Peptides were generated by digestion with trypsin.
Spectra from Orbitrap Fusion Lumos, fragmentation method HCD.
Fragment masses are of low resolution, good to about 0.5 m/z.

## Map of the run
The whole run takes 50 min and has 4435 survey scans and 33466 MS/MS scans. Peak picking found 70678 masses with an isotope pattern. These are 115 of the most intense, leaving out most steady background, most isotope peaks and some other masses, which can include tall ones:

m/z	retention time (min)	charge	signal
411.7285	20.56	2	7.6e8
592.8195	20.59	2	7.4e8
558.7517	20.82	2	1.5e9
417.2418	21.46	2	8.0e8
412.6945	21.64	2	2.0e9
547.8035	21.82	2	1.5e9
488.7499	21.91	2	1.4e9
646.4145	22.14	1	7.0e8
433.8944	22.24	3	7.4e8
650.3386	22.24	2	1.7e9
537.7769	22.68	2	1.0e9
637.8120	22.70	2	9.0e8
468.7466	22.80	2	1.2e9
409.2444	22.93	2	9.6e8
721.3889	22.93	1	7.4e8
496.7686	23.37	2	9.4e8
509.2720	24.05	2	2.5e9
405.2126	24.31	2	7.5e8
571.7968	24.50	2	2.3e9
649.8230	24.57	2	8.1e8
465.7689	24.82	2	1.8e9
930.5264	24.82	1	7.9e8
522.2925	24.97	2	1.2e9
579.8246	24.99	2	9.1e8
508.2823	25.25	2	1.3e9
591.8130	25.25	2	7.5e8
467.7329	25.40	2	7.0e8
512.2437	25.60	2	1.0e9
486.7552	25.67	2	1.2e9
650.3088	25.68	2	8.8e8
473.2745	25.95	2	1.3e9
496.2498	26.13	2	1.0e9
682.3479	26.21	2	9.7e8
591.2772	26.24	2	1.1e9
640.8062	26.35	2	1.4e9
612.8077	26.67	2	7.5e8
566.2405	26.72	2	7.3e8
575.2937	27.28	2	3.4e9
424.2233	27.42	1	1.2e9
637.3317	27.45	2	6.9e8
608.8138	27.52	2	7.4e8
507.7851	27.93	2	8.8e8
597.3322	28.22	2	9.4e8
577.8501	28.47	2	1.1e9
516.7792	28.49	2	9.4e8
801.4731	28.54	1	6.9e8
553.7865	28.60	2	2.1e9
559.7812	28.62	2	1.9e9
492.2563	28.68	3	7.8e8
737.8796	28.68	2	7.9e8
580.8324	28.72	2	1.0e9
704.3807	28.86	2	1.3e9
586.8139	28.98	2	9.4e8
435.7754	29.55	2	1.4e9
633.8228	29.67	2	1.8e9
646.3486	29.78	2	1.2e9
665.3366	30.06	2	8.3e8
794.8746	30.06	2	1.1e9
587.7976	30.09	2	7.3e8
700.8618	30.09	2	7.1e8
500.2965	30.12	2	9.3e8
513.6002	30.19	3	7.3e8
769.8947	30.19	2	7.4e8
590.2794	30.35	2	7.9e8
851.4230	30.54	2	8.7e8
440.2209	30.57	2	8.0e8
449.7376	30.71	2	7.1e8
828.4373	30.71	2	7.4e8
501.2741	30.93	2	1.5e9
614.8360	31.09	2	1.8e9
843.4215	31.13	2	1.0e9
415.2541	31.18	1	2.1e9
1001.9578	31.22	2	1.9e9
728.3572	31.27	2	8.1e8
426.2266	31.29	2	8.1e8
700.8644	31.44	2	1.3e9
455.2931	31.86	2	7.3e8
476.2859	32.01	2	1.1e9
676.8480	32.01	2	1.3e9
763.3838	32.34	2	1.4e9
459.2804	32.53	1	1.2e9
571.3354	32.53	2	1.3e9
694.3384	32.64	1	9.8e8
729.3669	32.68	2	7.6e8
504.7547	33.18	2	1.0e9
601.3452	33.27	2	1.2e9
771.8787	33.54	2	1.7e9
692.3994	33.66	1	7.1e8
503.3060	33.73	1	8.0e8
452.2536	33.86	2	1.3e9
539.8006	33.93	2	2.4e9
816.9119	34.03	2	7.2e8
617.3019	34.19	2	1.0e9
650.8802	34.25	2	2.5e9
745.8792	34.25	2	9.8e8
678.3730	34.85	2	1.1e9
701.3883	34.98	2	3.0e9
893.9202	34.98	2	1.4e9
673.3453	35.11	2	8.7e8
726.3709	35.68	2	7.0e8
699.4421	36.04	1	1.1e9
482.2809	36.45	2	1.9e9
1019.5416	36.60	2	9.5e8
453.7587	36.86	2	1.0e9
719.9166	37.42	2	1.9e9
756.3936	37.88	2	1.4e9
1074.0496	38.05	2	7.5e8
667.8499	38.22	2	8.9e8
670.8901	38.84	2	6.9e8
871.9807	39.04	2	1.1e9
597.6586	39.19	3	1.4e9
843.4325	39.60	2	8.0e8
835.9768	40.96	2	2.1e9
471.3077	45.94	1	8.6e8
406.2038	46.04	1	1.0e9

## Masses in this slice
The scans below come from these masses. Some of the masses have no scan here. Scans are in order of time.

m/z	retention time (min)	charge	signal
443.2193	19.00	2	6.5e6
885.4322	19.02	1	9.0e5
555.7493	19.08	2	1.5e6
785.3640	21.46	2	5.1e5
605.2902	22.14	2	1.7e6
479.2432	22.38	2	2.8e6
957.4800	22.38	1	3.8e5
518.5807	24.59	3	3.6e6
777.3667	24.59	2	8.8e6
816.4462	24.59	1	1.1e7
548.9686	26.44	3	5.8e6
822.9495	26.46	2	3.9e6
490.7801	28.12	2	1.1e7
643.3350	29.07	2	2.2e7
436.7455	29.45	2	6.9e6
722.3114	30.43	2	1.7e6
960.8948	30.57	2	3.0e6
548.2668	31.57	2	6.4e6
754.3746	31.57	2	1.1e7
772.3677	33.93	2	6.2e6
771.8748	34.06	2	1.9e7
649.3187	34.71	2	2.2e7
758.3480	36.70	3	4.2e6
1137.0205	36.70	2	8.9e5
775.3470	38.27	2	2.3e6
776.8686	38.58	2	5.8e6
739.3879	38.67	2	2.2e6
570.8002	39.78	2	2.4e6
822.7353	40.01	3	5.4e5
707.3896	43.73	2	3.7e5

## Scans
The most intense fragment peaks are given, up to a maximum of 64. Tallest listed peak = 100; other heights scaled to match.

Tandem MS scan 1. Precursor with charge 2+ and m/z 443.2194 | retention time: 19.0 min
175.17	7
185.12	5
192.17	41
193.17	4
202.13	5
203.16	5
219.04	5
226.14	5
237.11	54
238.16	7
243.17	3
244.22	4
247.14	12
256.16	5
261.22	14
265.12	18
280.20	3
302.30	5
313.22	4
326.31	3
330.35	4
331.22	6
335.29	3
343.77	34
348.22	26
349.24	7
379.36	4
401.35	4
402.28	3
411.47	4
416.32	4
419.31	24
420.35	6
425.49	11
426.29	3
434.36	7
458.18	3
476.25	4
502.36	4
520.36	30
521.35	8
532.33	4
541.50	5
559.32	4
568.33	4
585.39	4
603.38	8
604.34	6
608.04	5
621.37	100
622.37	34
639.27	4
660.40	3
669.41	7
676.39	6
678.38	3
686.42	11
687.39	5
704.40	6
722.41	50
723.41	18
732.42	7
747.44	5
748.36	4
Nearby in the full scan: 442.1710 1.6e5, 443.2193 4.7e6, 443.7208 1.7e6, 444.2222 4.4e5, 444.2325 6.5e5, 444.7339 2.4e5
Fragment matches: 261.22: y2; 419.31: y4; 520.36: y5; 621.37: y6; 722.41: y7; 265.12: b2; 243.17: y2-H2O; 244.22: y2-NH3; 331.22: y3-NH3; 401.35: y4-H2O; 502.36: y5-H2O; 603.38: y6-H2O; 704.40: y7-H2O; 247.14: b2-H2O; 237.11: a2; 348.22: y3 or b3-H2O; 420.35: y4 13C; 521.35: y5 13C; 622.37: y6 13C; 723.41: y7 13C
Interpretation: YTTTASNK, 99%

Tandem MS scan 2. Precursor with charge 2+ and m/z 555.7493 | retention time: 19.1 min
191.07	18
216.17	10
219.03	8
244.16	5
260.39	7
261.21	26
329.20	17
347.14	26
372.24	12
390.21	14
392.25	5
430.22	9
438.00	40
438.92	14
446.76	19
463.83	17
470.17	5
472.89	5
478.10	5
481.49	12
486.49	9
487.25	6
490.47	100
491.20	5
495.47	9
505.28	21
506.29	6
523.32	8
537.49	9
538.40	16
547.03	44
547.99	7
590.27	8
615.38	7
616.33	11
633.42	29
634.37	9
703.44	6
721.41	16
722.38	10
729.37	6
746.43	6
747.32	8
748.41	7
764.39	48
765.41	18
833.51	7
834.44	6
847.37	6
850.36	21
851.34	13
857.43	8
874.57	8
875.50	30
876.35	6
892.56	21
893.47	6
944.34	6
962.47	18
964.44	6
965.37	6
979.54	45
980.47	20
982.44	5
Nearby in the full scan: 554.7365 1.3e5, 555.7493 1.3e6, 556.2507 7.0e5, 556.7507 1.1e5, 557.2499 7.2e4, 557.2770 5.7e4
Fragment matches: 261.21: y2; 390.21: y3; 505.28: y4; 633.42: y5; 764.39: y6; 892.56: y7; 446.76: y7 2+; 979.54: y8; 490.47: y8 2+; 219.03: b2; 347.14: b3; 478.10: b4; 721.41: b6; 850.36: b7; 964.44: b8; 372.24: y3-H2O; 615.38: y5-H2O; 616.33: y5-NH3; 746.43: y6-H2O; 874.57: y7-H2O; 438.00: y7-H2O 2+; 962.47: y8-NH3; 329.20: b3-H2O; 703.44: b6-H2O; 833.51: b7-NH3; 191.07: a2; 547.03: prec-H2O 2+; 506.29: y4 13C; 634.37: y5 13C; 765.41: y6 13C; 851.34: b7 13C; 893.47: y7 13C; 980.47: y8 13C
Interpretation: MSQMKDENK, 99%

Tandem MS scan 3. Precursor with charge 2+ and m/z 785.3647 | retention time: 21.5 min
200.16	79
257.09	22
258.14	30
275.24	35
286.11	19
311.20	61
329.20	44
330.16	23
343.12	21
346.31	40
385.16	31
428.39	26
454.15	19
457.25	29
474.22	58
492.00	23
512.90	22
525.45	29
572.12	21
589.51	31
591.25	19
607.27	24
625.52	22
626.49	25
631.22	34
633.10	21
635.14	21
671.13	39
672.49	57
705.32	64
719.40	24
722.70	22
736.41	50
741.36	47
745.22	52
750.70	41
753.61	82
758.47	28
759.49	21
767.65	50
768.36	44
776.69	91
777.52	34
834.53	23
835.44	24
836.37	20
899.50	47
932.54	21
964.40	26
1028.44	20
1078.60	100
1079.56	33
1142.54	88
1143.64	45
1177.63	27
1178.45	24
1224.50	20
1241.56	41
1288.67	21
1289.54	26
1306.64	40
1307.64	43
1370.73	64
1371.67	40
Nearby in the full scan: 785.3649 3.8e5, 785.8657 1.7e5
Fragment matches: 275.24: y2; 346.31: y3; 474.22: y4; 589.51: y5; 736.41: y6; 899.50: y7; 1028.44: y8; 1142.54: y9; 1241.56: y10; 1370.73: y11; 200.16: b2; 329.20: b3; 428.39: b4; 834.53: b7; 1224.50: b10; 257.09: y2-H2O; 457.25: y4-NH3; 719.40: y6-NH3; 311.20: b3-H2O; 525.45: b5-NH3; 964.40: b8-NH3; 572.12: y9 2+ or y5-NH3; 776.69: prec-H2O 2+; 1143.64: y9 13C; 1371.67: y11 13C
Interpretation: AKEVNEYM[Oxidation]DQAQK, 99%

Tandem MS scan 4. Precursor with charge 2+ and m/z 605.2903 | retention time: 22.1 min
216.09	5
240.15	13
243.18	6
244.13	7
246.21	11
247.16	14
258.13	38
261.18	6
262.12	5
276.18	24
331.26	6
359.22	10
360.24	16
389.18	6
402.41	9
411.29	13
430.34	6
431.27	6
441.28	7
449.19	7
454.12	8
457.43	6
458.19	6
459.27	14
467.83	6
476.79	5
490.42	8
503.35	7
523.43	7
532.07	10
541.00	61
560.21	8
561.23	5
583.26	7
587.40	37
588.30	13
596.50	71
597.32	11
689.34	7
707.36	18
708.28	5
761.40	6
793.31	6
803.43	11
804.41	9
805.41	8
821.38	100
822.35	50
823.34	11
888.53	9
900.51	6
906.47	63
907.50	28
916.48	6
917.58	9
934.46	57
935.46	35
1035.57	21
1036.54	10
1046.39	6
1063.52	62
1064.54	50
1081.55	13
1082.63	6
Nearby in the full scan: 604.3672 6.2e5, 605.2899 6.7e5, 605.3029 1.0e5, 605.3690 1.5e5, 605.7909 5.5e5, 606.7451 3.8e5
Fragment matches: 276.18: y2; 389.18: y3; 503.35: y4; 761.40: y6; 917.58: y7; 541.00: y8 2+; 449.19: b3; 707.36: b5; 821.38: b6; 411.29: b6 2+; 934.46: b7; 1063.52: b8; 258.13: y2-H2O; 900.51: y7-NH3; 560.21: b4-H2O; 689.34: b5-H2O; 803.43: b6-H2O; 916.48: b7-H2O; 1046.39: b8-NH3; 596.50: prec-H2O 2+; 708.28: b5 13C; 822.35: b6 13C; 935.46: b7 13C; 1064.54: b8 13C
Interpretation: EYREENIEK, 95%

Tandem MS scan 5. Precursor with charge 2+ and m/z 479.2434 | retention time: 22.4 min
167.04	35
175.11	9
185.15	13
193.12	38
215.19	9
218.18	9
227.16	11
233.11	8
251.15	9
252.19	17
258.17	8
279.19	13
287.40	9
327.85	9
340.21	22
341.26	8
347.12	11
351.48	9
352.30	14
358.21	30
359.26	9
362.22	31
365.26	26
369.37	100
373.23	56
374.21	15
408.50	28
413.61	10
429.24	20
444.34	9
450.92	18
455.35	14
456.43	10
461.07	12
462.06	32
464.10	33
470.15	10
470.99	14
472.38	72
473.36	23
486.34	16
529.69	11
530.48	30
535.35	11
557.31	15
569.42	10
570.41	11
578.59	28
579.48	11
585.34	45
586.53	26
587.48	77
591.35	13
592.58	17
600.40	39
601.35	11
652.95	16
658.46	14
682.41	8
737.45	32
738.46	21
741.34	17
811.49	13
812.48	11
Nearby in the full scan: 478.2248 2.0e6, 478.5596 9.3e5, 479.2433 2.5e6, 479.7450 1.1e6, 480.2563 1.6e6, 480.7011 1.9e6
Fragment matches: 373.23: y3; 486.34: y4; 600.40: y5; 737.45: y6; 369.37: y6 2+; 450.92: y7 2+; 358.21: b3; 472.38: b4; 585.34: b5; 682.41: b6; 811.49: b7; 258.17: y2-H2O; 340.21: b3-H2O; 193.12: a2; 359.26: b3 13C; 374.21: y3 13C; 473.36: b4 13C; 601.35: y5 13C
Interpretation: GYHNLPEK, 99%

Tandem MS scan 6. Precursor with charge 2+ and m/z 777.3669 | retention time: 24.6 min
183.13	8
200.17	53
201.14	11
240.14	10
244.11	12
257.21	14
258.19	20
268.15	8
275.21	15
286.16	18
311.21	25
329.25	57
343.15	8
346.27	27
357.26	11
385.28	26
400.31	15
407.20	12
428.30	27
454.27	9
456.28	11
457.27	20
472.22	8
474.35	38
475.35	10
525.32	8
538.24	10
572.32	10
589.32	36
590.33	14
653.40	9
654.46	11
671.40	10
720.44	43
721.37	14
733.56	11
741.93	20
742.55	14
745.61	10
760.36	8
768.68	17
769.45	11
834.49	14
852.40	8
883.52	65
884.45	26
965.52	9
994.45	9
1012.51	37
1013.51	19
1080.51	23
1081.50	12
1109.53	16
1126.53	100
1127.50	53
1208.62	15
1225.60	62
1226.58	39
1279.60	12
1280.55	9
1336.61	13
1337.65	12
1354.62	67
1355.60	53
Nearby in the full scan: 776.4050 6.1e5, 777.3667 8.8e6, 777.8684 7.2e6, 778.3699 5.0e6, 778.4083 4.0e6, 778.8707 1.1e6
Compared with scan 3, the neutral mass is about 16.00 Da lighter. Recurring here: that scan's b2, b3, b4, b7, y2, y3, y4 and y5. Moved by the same mass: that scan's b10 to 1208.62, y6 to 720.44, y7 to 883.52, y8 to 1012.51, y9 to 1126.53.
Fragment matches: 275.21: y2; 346.27: y3; 474.35: y4; 589.32: y5; 720.44: y6; 883.52: y7; 1012.51: y8; 1126.53: y9; 1225.60: y10; 1354.62: y11; 741.93: y12 2+; 200.17: b2; 329.25: b3; 428.30: b4; 671.40: b6; 834.49: b7; 965.52: b8; 1080.51: b9; 1208.62: b10; 1279.60: b11; 257.21: y2-H2O; 258.19: y2-NH3; 456.28: y4-H2O; 457.27: y4-NH3; 572.32: y5-NH3; 994.45: y8-H2O; 1109.53: y9-NH3; 1336.61: y11-H2O; 183.13: b2-NH3; 311.21: b3-H2O; 525.32: b5-NH3; 653.40: b6-H2O; 400.31: a4; 768.68: prec-H2O 2+; 475.35: y4 13C; 590.33: y5 13C; 721.37: y6 13C; 884.45: y7 13C; 1013.51: y8 13C; 1081.50: b9 13C; 1127.50: y9 13C; 1226.58: y10 13C; 1280.55: b11 13C; 1355.60: y11 13C
Interpretation: AKEVNEYMDQAQK, 99%

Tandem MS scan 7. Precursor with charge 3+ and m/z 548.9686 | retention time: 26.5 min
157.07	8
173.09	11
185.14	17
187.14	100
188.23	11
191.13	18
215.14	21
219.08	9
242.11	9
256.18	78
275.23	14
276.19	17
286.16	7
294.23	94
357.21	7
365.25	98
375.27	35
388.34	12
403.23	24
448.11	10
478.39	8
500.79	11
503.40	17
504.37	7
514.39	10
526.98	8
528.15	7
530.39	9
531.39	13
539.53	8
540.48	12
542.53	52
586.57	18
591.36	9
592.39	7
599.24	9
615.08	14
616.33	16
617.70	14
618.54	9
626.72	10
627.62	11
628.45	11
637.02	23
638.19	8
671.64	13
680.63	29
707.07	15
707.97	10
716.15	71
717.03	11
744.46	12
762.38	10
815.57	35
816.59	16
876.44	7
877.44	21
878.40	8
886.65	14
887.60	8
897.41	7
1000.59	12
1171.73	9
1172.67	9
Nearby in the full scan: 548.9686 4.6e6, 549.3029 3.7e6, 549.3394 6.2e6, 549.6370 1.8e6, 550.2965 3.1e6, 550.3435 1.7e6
Fragment matches: 275.23: y2; 388.34: y3; 503.40: y4; 616.33: y5; 744.46: y6; 815.57: y7; 886.65: y8; 1000.59: y9; 500.79: y9 2+; 1171.73: y11; 586.57: y11 2+; 637.02: y12 2+; 680.63: y13 2+; 716.15: y14 2+; 215.14: b2; 286.16: b3; 531.39: b6; 707.07: y14-H2O 2+; 187.14: a2; 504.37: y4 13C; 816.59: y7 13C; 887.60: y8 13C; 1172.67: y11 13C
Interpretation: TIASTGNNAAQLDIKK, 99%

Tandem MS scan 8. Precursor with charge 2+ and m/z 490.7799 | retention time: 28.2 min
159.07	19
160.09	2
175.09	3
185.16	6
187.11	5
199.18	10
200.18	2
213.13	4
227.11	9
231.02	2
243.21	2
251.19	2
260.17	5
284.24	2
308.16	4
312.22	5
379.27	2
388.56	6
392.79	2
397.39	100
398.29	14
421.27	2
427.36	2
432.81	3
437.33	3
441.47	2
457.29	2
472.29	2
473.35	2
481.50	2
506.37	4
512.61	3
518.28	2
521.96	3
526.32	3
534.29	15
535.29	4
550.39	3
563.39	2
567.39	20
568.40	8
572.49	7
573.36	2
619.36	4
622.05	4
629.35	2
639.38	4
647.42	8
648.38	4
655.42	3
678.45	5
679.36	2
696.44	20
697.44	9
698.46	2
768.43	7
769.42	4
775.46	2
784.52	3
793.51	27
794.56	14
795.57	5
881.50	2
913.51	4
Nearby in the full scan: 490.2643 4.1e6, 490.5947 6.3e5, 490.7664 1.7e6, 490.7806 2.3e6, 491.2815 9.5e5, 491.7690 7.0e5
Fragment matches: 175.09: y1; 312.22: y2; 639.38: y5; 768.43: y6; 881.50: y7; 213.13: b2; 437.33: b4-H2O; 185.16: a2; 769.42: y6 13C
Interpretation: VLELVDHR, 90%

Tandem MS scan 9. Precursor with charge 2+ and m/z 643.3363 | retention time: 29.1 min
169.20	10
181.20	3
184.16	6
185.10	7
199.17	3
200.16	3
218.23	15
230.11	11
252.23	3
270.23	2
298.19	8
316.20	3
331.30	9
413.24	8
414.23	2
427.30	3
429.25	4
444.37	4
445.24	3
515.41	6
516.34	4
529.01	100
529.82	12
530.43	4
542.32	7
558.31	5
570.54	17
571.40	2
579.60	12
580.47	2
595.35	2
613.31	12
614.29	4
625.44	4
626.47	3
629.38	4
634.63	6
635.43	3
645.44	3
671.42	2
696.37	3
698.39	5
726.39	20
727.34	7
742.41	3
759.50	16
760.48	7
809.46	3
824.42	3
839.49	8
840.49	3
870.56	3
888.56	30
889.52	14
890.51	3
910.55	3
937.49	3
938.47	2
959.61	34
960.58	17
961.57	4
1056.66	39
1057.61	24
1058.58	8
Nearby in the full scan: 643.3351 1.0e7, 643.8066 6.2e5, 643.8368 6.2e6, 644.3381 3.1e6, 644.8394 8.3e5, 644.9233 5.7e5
Fragment matches: 218.23: y2; 331.30: y3; 444.37: y4; 515.41: y5; 759.50: y7; 888.56: y8; 959.61: y9; 1056.66: y10; 529.01: y10 2+; 579.60: y11 2+; 230.11: b3; 427.30: y4-NH3; 870.56: y8-H2O; 570.54: y11-H2O 2+; 824.42: b9-H2O; 937.49: b10-H2O; 760.48: y7 13C; 889.52: y8 13C; 938.47: b10-H2O 13C; 960.58: y9 13C; 1057.61: y10 13C
Interpretation: GATPAEDEALIAK, 99%

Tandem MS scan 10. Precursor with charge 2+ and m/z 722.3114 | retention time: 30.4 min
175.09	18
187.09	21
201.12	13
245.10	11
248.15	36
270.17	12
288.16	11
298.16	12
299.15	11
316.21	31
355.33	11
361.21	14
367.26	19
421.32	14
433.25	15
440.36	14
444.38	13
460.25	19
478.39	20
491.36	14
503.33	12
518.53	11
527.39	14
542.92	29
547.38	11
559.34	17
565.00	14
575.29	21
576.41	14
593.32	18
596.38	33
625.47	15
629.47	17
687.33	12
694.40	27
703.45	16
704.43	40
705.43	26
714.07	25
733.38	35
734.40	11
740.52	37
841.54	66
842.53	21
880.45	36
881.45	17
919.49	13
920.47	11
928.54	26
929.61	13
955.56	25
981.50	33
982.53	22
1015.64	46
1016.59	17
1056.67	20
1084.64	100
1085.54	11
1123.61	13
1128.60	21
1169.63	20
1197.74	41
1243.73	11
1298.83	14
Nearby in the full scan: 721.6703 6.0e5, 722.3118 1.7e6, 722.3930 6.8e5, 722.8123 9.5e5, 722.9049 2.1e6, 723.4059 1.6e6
Fragment matches: 175.09: y1; 433.25: y3; 596.38: y4; 733.38: y5; 367.26: y5 2+; 880.45: y6; 981.50: y7; 491.36: y7 2+; 1128.60: y8; 565.00: y8 2+; 629.47: y9 2+; 187.09: b2; 316.21: b3; 298.16: b3-H2O; 288.16: a3; 734.40: y5 13C; 881.45: y6 13C; 982.53: y7 13C
Interpretation: ADEFTFHYEER, 99%

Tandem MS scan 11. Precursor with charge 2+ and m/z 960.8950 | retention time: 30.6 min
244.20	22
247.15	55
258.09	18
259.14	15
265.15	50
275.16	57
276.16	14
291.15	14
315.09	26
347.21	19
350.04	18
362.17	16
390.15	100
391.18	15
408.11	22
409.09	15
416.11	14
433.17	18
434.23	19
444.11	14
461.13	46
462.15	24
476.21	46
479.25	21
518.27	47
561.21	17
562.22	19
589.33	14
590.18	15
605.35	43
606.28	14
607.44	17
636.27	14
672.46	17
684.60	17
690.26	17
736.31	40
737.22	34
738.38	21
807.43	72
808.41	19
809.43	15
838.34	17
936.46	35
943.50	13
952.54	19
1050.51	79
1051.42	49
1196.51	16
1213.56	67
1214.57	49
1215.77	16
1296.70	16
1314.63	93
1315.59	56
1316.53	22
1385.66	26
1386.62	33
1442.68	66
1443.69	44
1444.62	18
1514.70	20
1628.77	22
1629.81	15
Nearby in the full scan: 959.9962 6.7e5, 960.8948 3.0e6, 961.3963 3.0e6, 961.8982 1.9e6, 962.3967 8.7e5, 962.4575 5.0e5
Fragment matches: 347.21: y3; 476.21: y4; 605.35: y5; 736.31: y6; 807.43: y7; 936.46: y8; 1050.51: y9; 1213.56: y10; 1314.63: y11; 1385.66: y12; 1442.68: y13; 1628.77: y15; 408.11: b3; 479.25: b4; 1196.51: y10-NH3; 1296.70: y11-H2O; 275.16: b2-H2O; 390.15: b3-H2O; 461.13: b4-H2O; 518.27: b5-H2O; 589.33: b6-H2O; 690.26: b7-H2O; 265.15: a2; 607.44: b6 or y10 2+; 391.18: b3-H2O 13C; 606.28: y5 13C; 808.41: y7 13C; 1051.42: y9 13C; 1214.57: y10 13C; 1315.59: y11 13C; 1443.69: y13 13C; 1629.81: y15 13C
Interpretation: EYDAGATYNEAMEEAEK, 99%

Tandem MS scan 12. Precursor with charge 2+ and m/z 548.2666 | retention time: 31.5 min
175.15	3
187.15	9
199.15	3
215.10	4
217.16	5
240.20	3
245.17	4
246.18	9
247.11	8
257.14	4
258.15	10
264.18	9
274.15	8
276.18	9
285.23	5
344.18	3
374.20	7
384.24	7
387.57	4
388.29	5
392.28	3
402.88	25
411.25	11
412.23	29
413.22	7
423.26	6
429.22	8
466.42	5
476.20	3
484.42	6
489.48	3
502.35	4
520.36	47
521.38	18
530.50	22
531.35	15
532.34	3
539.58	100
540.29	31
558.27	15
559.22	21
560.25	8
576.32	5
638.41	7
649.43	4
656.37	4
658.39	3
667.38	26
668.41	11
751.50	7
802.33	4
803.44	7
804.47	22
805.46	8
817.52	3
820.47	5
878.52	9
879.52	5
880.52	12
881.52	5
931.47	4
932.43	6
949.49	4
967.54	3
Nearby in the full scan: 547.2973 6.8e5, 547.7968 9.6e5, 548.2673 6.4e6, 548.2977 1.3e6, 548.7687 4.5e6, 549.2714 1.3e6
Fragment matches: 276.18: y2; 423.26: y3; 520.36: y4; 667.38: y5; 804.47: y6; 402.88: y6 2+; 967.54: y7; 429.22: b3; 576.32: b4; 820.47: b6; 258.15: y2-H2O; 502.35: y4-H2O; 649.43: y5-H2O; 274.15: b2-H2O; 411.25: b3-H2O; 412.23: b3-NH3; 558.27: b4-H2O; 559.22: b4-NH3; 656.37: b5-NH3; 802.33: b6-H2O; 803.44: b6-NH3; 931.47: b7-H2O; 932.43: b7-NH3; 264.18: a2; 539.58: prec-H2O 2+; 413.22: b3-NH3 13C; 521.38: y4 13C; 560.25: b4-NH3 13C; 668.41: y5 13C; 805.46: y6 13C
Interpretation: QYHFPFEK, 99%

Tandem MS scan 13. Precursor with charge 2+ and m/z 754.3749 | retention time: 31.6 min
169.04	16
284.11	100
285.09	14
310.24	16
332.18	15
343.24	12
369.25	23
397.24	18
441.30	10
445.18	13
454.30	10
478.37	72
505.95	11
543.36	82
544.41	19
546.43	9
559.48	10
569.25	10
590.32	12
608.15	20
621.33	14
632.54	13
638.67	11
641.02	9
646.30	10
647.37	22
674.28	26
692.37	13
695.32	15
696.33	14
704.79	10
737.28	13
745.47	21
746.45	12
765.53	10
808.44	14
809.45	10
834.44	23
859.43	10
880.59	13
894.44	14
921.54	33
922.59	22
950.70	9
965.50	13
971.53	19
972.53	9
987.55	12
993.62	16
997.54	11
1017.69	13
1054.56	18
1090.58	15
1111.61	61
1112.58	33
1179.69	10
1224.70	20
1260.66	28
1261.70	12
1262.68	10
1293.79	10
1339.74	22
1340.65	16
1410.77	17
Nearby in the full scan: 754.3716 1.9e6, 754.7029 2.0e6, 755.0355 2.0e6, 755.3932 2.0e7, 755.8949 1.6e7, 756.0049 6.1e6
Fragment matches: 543.36: y5; 834.44: y7; 997.54: y8; 1054.56: y9; 1111.61: y10; 1224.70: y11; 1339.74: y12; 1410.77: y13; 169.04: b2; 284.11: b3; 397.24: b4; 454.30: b5; 674.28: b7; 965.50: b9; 369.25: a4; 646.30: a7; 745.47: prec-H2O 2+; 544.41: y5 13C; 1112.58: y10 13C; 1340.65: y12 13C
Interpretation: PADIGGYYQPDLAK, 99%

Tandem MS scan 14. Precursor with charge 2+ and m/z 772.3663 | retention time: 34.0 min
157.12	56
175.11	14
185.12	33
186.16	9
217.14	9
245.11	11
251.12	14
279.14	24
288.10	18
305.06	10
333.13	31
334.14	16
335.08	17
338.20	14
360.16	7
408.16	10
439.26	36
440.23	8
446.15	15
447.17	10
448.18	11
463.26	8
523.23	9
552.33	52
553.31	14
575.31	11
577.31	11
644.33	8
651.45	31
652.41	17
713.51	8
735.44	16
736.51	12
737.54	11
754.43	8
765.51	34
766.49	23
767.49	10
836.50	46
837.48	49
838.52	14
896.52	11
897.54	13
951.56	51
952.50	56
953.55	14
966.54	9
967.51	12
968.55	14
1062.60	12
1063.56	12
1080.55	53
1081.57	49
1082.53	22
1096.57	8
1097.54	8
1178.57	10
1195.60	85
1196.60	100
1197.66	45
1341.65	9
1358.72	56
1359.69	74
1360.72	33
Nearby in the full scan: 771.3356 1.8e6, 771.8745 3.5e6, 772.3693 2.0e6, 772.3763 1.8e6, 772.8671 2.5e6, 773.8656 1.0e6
Fragment matches: 175.11: y1; 338.20: y2; 439.26: y3; 552.33: y4; 651.45: y5; 766.49: y6; 837.48: y7; 952.50: y8; 1081.57: y9; 1196.60: y10; 1359.69: y11; 185.12: b2; 463.26: b4; 1063.56: y9-H2O; 575.31: b5-NH3; 157.12: a2 or y1-H2O; 1178.57: y10-H2O or a11; 1341.65: y11-H2O or a12; 440.23: y3 13C; 553.31: y4 13C; 652.41: y5 13C; 767.49: y6 13C; 838.52: y7 13C; 953.55: y8 13C; 1082.53: y9 13C; 1197.66: y10 13C; 1360.72: y11 13C
Interpretation: ALYDEDAN[Deamidated]VLTYR, 85%

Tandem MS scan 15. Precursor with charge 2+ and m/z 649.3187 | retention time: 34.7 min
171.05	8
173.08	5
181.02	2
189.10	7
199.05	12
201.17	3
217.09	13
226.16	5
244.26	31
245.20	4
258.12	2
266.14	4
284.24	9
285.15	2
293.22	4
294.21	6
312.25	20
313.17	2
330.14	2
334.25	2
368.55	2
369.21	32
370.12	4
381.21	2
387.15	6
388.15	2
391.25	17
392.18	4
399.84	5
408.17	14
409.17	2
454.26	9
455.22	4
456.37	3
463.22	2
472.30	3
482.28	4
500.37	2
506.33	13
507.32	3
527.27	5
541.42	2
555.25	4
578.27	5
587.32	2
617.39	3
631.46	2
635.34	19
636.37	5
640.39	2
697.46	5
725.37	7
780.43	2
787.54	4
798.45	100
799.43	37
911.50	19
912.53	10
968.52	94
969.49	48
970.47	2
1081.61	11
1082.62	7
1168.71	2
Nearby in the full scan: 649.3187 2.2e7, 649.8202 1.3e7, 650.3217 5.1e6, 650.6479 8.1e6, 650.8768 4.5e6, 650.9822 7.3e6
Fragment matches: 244.26: y2; 391.25: y3; 506.33: y4; 635.34: y5; 798.45: y6; 399.84: y6 2+; 911.50: y7; 968.52: y8; 1081.61: y9; 541.42: y9 2+; 1168.71: y10; 217.09: b2; 330.14: b3; 387.15: b4; 500.37: b5; 226.16: y2-H2O; 617.39: y5-H2O; 780.43: y6-H2O; 199.05: b2-H2O; 312.25: b3-H2O; 369.21: b4-H2O; 482.28: b5-H2O; 189.10: a2; 472.30: a5; 640.39: prec-H2O 2+; 370.12: b4-H2O 13C; 388.15: b4 13C; 392.18: y3 13C; 507.32: y4 13C; 636.37: y5 13C; 799.43: y6 13C; 912.53: y7 13C; 969.49: y8 13C; 1082.62: y9 13C
Interpretation: ESIGIYEDFPK, 99%

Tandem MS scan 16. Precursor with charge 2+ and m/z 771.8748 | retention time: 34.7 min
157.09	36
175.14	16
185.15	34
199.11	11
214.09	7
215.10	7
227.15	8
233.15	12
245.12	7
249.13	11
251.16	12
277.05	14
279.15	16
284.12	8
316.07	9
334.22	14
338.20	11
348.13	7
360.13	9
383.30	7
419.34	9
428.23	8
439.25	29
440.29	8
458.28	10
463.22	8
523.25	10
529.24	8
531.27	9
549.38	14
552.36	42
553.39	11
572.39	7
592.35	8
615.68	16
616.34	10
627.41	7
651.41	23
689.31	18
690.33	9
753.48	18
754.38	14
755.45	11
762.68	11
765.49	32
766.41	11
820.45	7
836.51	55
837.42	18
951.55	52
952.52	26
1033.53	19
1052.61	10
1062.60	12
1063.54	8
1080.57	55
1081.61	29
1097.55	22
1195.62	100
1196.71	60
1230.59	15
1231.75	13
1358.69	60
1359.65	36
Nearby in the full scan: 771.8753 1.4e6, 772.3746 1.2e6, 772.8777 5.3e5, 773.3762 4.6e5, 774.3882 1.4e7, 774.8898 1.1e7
Relative to scan 14, this peptide measures about 0.98 Da lighter. Recurring here: scan 14's b2, b4, y1, y2, y3, y4 and y5.
Fragment matches: 175.14: y1; 338.20: y2; 439.25: y3; 552.36: y4; 651.41: y5; 765.49: y6; 383.30: y6 2+; 836.51: y7; 951.55: y8; 1080.57: y9; 1195.62: y10; 1358.69: y11; 185.15: b2; 348.13: b3; 463.22: b4; 592.35: b5; 1062.60: y9-H2O; 689.31: b6-H2O; 157.09: a2; 440.29: y3 13C; 553.39: y4 13C; 690.33: b6-H2O 13C; 766.41: y6 13C; 837.42: y7 13C; 952.52: y8 13C; 1081.61: y9 13C; 1196.71: y10 13C; 1359.65: y11 13C
Interpretation: ALYDEDANVLTYR, 99%

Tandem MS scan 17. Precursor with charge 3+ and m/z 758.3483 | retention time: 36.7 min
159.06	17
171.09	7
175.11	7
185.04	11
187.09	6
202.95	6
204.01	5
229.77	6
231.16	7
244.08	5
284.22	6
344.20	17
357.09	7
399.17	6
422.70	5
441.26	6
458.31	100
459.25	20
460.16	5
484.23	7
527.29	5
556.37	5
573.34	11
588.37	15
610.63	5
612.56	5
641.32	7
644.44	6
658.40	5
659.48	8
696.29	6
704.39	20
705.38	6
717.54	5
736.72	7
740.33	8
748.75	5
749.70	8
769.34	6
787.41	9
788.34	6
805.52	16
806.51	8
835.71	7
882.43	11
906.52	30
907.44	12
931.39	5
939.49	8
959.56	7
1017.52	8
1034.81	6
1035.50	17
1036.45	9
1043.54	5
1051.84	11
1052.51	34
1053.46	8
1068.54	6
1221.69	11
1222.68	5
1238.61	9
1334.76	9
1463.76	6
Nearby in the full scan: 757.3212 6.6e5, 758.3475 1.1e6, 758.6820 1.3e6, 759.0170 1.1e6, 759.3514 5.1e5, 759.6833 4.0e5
Fragment matches: 175.11: y1; 458.31: y4; 229.77: y4 2+; 573.34: y5; 704.39: y6; 805.52: y7; 906.52: y8; 1035.50: y9; 1221.69: y10; 1334.76: y11; 1051.84: y18 2+; 171.09: b2; 357.09: b4; 939.49: b9; 1238.61: b11; 344.20: y3-NH3; 441.26: y4-NH3; 556.37: y5-NH3; 787.41: y7-H2O; 1017.52: y9-H2O; 159.06: imm W; 459.25: y4 13C; 705.38: y6 13C; 788.34: y7-H2O 13C; 806.51: y7 13C; 907.44: y8 13C; 1036.45: y9 13C; 1222.68: y10 13C
Interpretation: GLGEMDAHQLWETTMDPSVR, 99%

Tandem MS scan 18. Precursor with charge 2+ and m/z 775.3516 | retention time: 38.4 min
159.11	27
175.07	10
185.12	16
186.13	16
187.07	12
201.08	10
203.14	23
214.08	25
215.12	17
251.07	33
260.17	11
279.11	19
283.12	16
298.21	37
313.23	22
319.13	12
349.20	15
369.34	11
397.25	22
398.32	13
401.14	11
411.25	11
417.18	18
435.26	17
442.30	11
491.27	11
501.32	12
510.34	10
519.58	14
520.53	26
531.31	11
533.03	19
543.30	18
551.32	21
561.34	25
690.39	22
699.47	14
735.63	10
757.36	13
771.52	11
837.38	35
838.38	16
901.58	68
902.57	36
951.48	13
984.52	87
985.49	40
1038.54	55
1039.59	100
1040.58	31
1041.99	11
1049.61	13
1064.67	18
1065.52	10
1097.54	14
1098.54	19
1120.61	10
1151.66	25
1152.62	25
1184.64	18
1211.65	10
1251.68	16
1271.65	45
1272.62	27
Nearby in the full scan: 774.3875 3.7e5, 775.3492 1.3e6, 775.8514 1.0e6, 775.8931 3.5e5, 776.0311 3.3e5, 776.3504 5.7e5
Fragment matches: 175.07: y1; 349.20: y3; 561.34: y5; 690.39: y6; 837.38: y7; 984.52: y8; 1097.54: y9; 1184.64: y10; 1271.65: y11; 279.11: b2; 543.30: y5-H2O; 435.26: b4-H2O; 251.07: a2; 838.38: y7 13C; 985.49: y8 13C; 1272.62: y11 13C
Interpretation: FMSSIFFEPDSSR, 99%

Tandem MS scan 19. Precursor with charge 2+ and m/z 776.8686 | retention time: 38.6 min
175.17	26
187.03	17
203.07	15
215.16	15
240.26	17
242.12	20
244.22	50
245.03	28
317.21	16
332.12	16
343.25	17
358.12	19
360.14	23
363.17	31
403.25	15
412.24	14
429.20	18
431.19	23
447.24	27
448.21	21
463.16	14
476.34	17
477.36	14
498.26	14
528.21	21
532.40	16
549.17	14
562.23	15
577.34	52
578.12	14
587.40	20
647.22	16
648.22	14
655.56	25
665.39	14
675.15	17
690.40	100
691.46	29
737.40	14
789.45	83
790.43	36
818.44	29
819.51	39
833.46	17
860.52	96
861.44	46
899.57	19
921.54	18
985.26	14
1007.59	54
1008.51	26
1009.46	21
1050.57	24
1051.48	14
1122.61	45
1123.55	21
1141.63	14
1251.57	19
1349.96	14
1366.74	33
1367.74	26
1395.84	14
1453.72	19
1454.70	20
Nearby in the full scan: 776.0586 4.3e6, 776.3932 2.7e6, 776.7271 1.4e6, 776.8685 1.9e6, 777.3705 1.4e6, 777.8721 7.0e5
Fragment matches: 175.17: y1; 317.21: y3; 577.34: y5; 690.40: y6; 789.45: y7; 860.52: y8; 1007.59: y9; 1122.61: y10; 1251.57: y11; 1366.74: y12; 1453.72: y13; 187.03: b2; 431.19: b4; 429.20: y4-NH3; 528.21: b5-H2O; 403.25: a4; 665.39: a6; 691.46: y6 13C; 790.43: y7 13C; 861.44: y8 13C; 1008.51: y9 13C; 1123.55: y10 13C; 1367.74: y12 13C; 1454.70: y13 13C
Interpretation: VSDEDFAVIMEAAR, 99%

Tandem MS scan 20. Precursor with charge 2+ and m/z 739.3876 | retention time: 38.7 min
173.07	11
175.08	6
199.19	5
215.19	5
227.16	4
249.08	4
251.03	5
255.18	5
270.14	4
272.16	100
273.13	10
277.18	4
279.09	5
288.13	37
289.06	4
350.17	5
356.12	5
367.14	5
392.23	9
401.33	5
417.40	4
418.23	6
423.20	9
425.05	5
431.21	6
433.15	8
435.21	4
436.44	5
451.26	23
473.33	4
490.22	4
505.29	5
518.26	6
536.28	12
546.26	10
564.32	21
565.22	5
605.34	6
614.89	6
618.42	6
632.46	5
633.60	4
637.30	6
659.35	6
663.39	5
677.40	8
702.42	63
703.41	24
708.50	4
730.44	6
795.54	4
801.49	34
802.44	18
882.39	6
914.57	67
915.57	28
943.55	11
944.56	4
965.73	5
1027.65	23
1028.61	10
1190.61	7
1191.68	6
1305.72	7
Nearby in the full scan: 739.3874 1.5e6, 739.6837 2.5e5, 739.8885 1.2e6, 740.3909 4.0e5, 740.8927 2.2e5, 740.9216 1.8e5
Fragment matches: 175.08: y1; 272.16: y2; 605.34: y5; 702.42: y6; 801.49: y7; 401.33: y7 2+; 914.57: y8; 1027.65: y9; 1190.61: y10; 1305.72: y11; 173.07: b2; 288.13: b3; 451.26: b4; 564.32: b5; 677.40: b6; 944.56: b9; 255.18: y2-NH3; 392.23: y7-H2O 2+; 270.14: b3-H2O; 433.15: b4-H2O; 546.26: b5-H2O; 659.35: b6-H2O; 423.20: a4; 536.28: a5; 730.44: prec-H2O 2+; 565.22: b5 13C; 703.41: y6 13C; 802.44: y7 13C; 915.57: y8 13C; 1028.61: y9 13C; 1191.68: y10 13C
Interpretation: TADYIIVPAFDPR, 99%

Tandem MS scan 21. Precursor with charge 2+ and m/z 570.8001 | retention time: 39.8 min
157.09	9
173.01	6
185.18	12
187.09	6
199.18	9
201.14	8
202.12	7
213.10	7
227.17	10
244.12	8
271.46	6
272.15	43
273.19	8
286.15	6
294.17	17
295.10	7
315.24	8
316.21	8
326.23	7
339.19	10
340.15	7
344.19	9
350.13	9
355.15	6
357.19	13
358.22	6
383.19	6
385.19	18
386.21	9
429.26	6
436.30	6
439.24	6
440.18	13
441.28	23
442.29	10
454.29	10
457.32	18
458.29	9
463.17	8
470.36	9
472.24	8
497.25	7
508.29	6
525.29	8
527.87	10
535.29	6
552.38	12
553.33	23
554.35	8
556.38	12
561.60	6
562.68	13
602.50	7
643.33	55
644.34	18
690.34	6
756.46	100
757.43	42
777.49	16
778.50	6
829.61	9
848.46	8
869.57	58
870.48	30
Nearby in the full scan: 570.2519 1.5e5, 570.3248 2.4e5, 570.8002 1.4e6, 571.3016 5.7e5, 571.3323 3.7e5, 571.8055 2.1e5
Fragment matches: 294.17: y2; 441.28: y3; 556.38: y4; 643.33: y5; 756.46: y6; 869.57: y7; 173.01: b2; 272.15: b3; 385.19: b4; 244.12: a3; 357.19: a4; 470.36: a5; 644.34: y5 13C; 757.43: y6 13C; 870.48: y7 13C
Interpretation: GDVIISDFFK, 99%

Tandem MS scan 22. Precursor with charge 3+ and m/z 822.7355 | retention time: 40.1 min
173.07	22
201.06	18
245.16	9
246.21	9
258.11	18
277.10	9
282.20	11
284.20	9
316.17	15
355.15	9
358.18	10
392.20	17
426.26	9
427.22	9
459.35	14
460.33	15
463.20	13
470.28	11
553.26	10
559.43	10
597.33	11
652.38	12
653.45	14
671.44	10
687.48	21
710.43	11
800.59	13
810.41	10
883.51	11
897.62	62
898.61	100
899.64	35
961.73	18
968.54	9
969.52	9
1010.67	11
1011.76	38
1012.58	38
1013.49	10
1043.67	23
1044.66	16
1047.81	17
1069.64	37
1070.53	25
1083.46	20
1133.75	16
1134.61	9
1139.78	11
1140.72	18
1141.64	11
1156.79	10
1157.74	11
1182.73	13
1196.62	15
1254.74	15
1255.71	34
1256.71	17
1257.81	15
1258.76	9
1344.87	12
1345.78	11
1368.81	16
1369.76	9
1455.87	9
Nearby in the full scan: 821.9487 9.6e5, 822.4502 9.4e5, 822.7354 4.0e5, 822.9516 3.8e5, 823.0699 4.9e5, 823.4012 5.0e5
Fragment matches: 883.51: y9; 1196.62: y12; 810.41: y16 2+; 961.73: y19 2+; 1011.76: y20 2+; 1047.81: y21 2+; 1083.46: y22 2+; 201.06: b2; 671.44: b14 2+; 245.16: y2-NH3; 316.17: y3-NH3; 284.20: b3-H2O; 426.26: b5-H2O; 173.07: a2; 1133.75: y23 2+ or b12
Interpretation: SLTAATGMDALTHAIEGYTTAGASR, 90%

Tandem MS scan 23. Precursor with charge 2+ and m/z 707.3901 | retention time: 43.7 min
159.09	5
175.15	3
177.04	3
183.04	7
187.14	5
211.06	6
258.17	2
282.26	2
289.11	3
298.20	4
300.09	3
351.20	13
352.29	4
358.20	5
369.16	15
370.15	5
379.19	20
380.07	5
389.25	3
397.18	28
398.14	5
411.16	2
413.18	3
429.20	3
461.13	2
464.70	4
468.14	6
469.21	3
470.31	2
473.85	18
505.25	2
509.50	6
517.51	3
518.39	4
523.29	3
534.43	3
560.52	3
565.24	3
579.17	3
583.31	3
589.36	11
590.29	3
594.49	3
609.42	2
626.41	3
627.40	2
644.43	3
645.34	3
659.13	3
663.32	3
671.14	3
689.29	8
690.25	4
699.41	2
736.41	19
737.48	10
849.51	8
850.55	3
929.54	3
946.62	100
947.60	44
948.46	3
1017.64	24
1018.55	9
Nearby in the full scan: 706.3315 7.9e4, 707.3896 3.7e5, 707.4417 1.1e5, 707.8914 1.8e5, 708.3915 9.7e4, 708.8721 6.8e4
Fragment matches: 175.15: y1; 389.25: y3; 518.39: y4; 589.36: y5; 736.41: y6; 849.51: y7; 946.62: y8; 473.85: y8 2+; 1017.64: y9; 211.06: b2; 298.20: b3; 397.18: b4; 468.14: b5; 565.24: b6; 929.54: y8-NH3; 379.19: b4-H2O; 183.04: a2; 369.16: a4 or y6 2+; 398.14: b4 13C; 590.29: y5 13C; 737.48: y6 13C; 850.55: y7 13C; 947.60: y8 13C; 1018.55: y9 13C
Interpretation: [Gln->pyro-Glu]-QVSVAPLFAETIR, 99%

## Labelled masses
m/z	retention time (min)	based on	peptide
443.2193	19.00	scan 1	YTTTASNK
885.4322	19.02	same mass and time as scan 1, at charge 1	YTTTASNK
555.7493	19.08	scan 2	MSQMKDENK
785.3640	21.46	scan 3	AKEVNEYM[Oxidation]DQAQK
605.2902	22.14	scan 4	EYREENIEK
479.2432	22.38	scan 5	GYHNLPEK
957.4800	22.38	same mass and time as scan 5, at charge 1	GYHNLPEK
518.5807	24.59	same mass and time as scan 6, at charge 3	AKEVNEYMDQAQK
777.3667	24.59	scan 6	AKEVNEYMDQAQK
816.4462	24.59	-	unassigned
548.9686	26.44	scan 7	TIASTGNNAAQLDIKK
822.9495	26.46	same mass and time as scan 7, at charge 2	TIASTGNNAAQLDIKK
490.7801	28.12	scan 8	VLELVDHR
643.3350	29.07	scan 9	GATPAEDEALIAK
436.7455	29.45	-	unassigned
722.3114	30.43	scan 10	ADEFTFHYEER
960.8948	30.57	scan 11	EYDAGATYNEAMEEAEK
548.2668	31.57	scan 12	QYHFPFEK
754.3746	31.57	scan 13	PADIGGYYQPDLAK
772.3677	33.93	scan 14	ALYDEDAN[Deamidated]VLTYR
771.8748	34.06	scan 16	ALYDEDANVLTYR
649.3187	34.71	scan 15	ESIGIYEDFPK
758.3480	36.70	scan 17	GLGEMDAHQLWETTMDPSVR
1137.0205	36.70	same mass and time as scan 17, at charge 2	GLGEMDAHQLWETTMDPSVR
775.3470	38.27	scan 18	FMSSIFFEPDSSR
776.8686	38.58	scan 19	VSDEDFAVIMEAAR
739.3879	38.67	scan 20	TADYIIVPAFDPR
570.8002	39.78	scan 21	GDVIISDFFK
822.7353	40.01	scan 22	SLTAATGMDALTHAIEGYTTAGASR
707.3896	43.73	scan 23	[Gln->pyro-Glu]-QVSVAPLFAETIR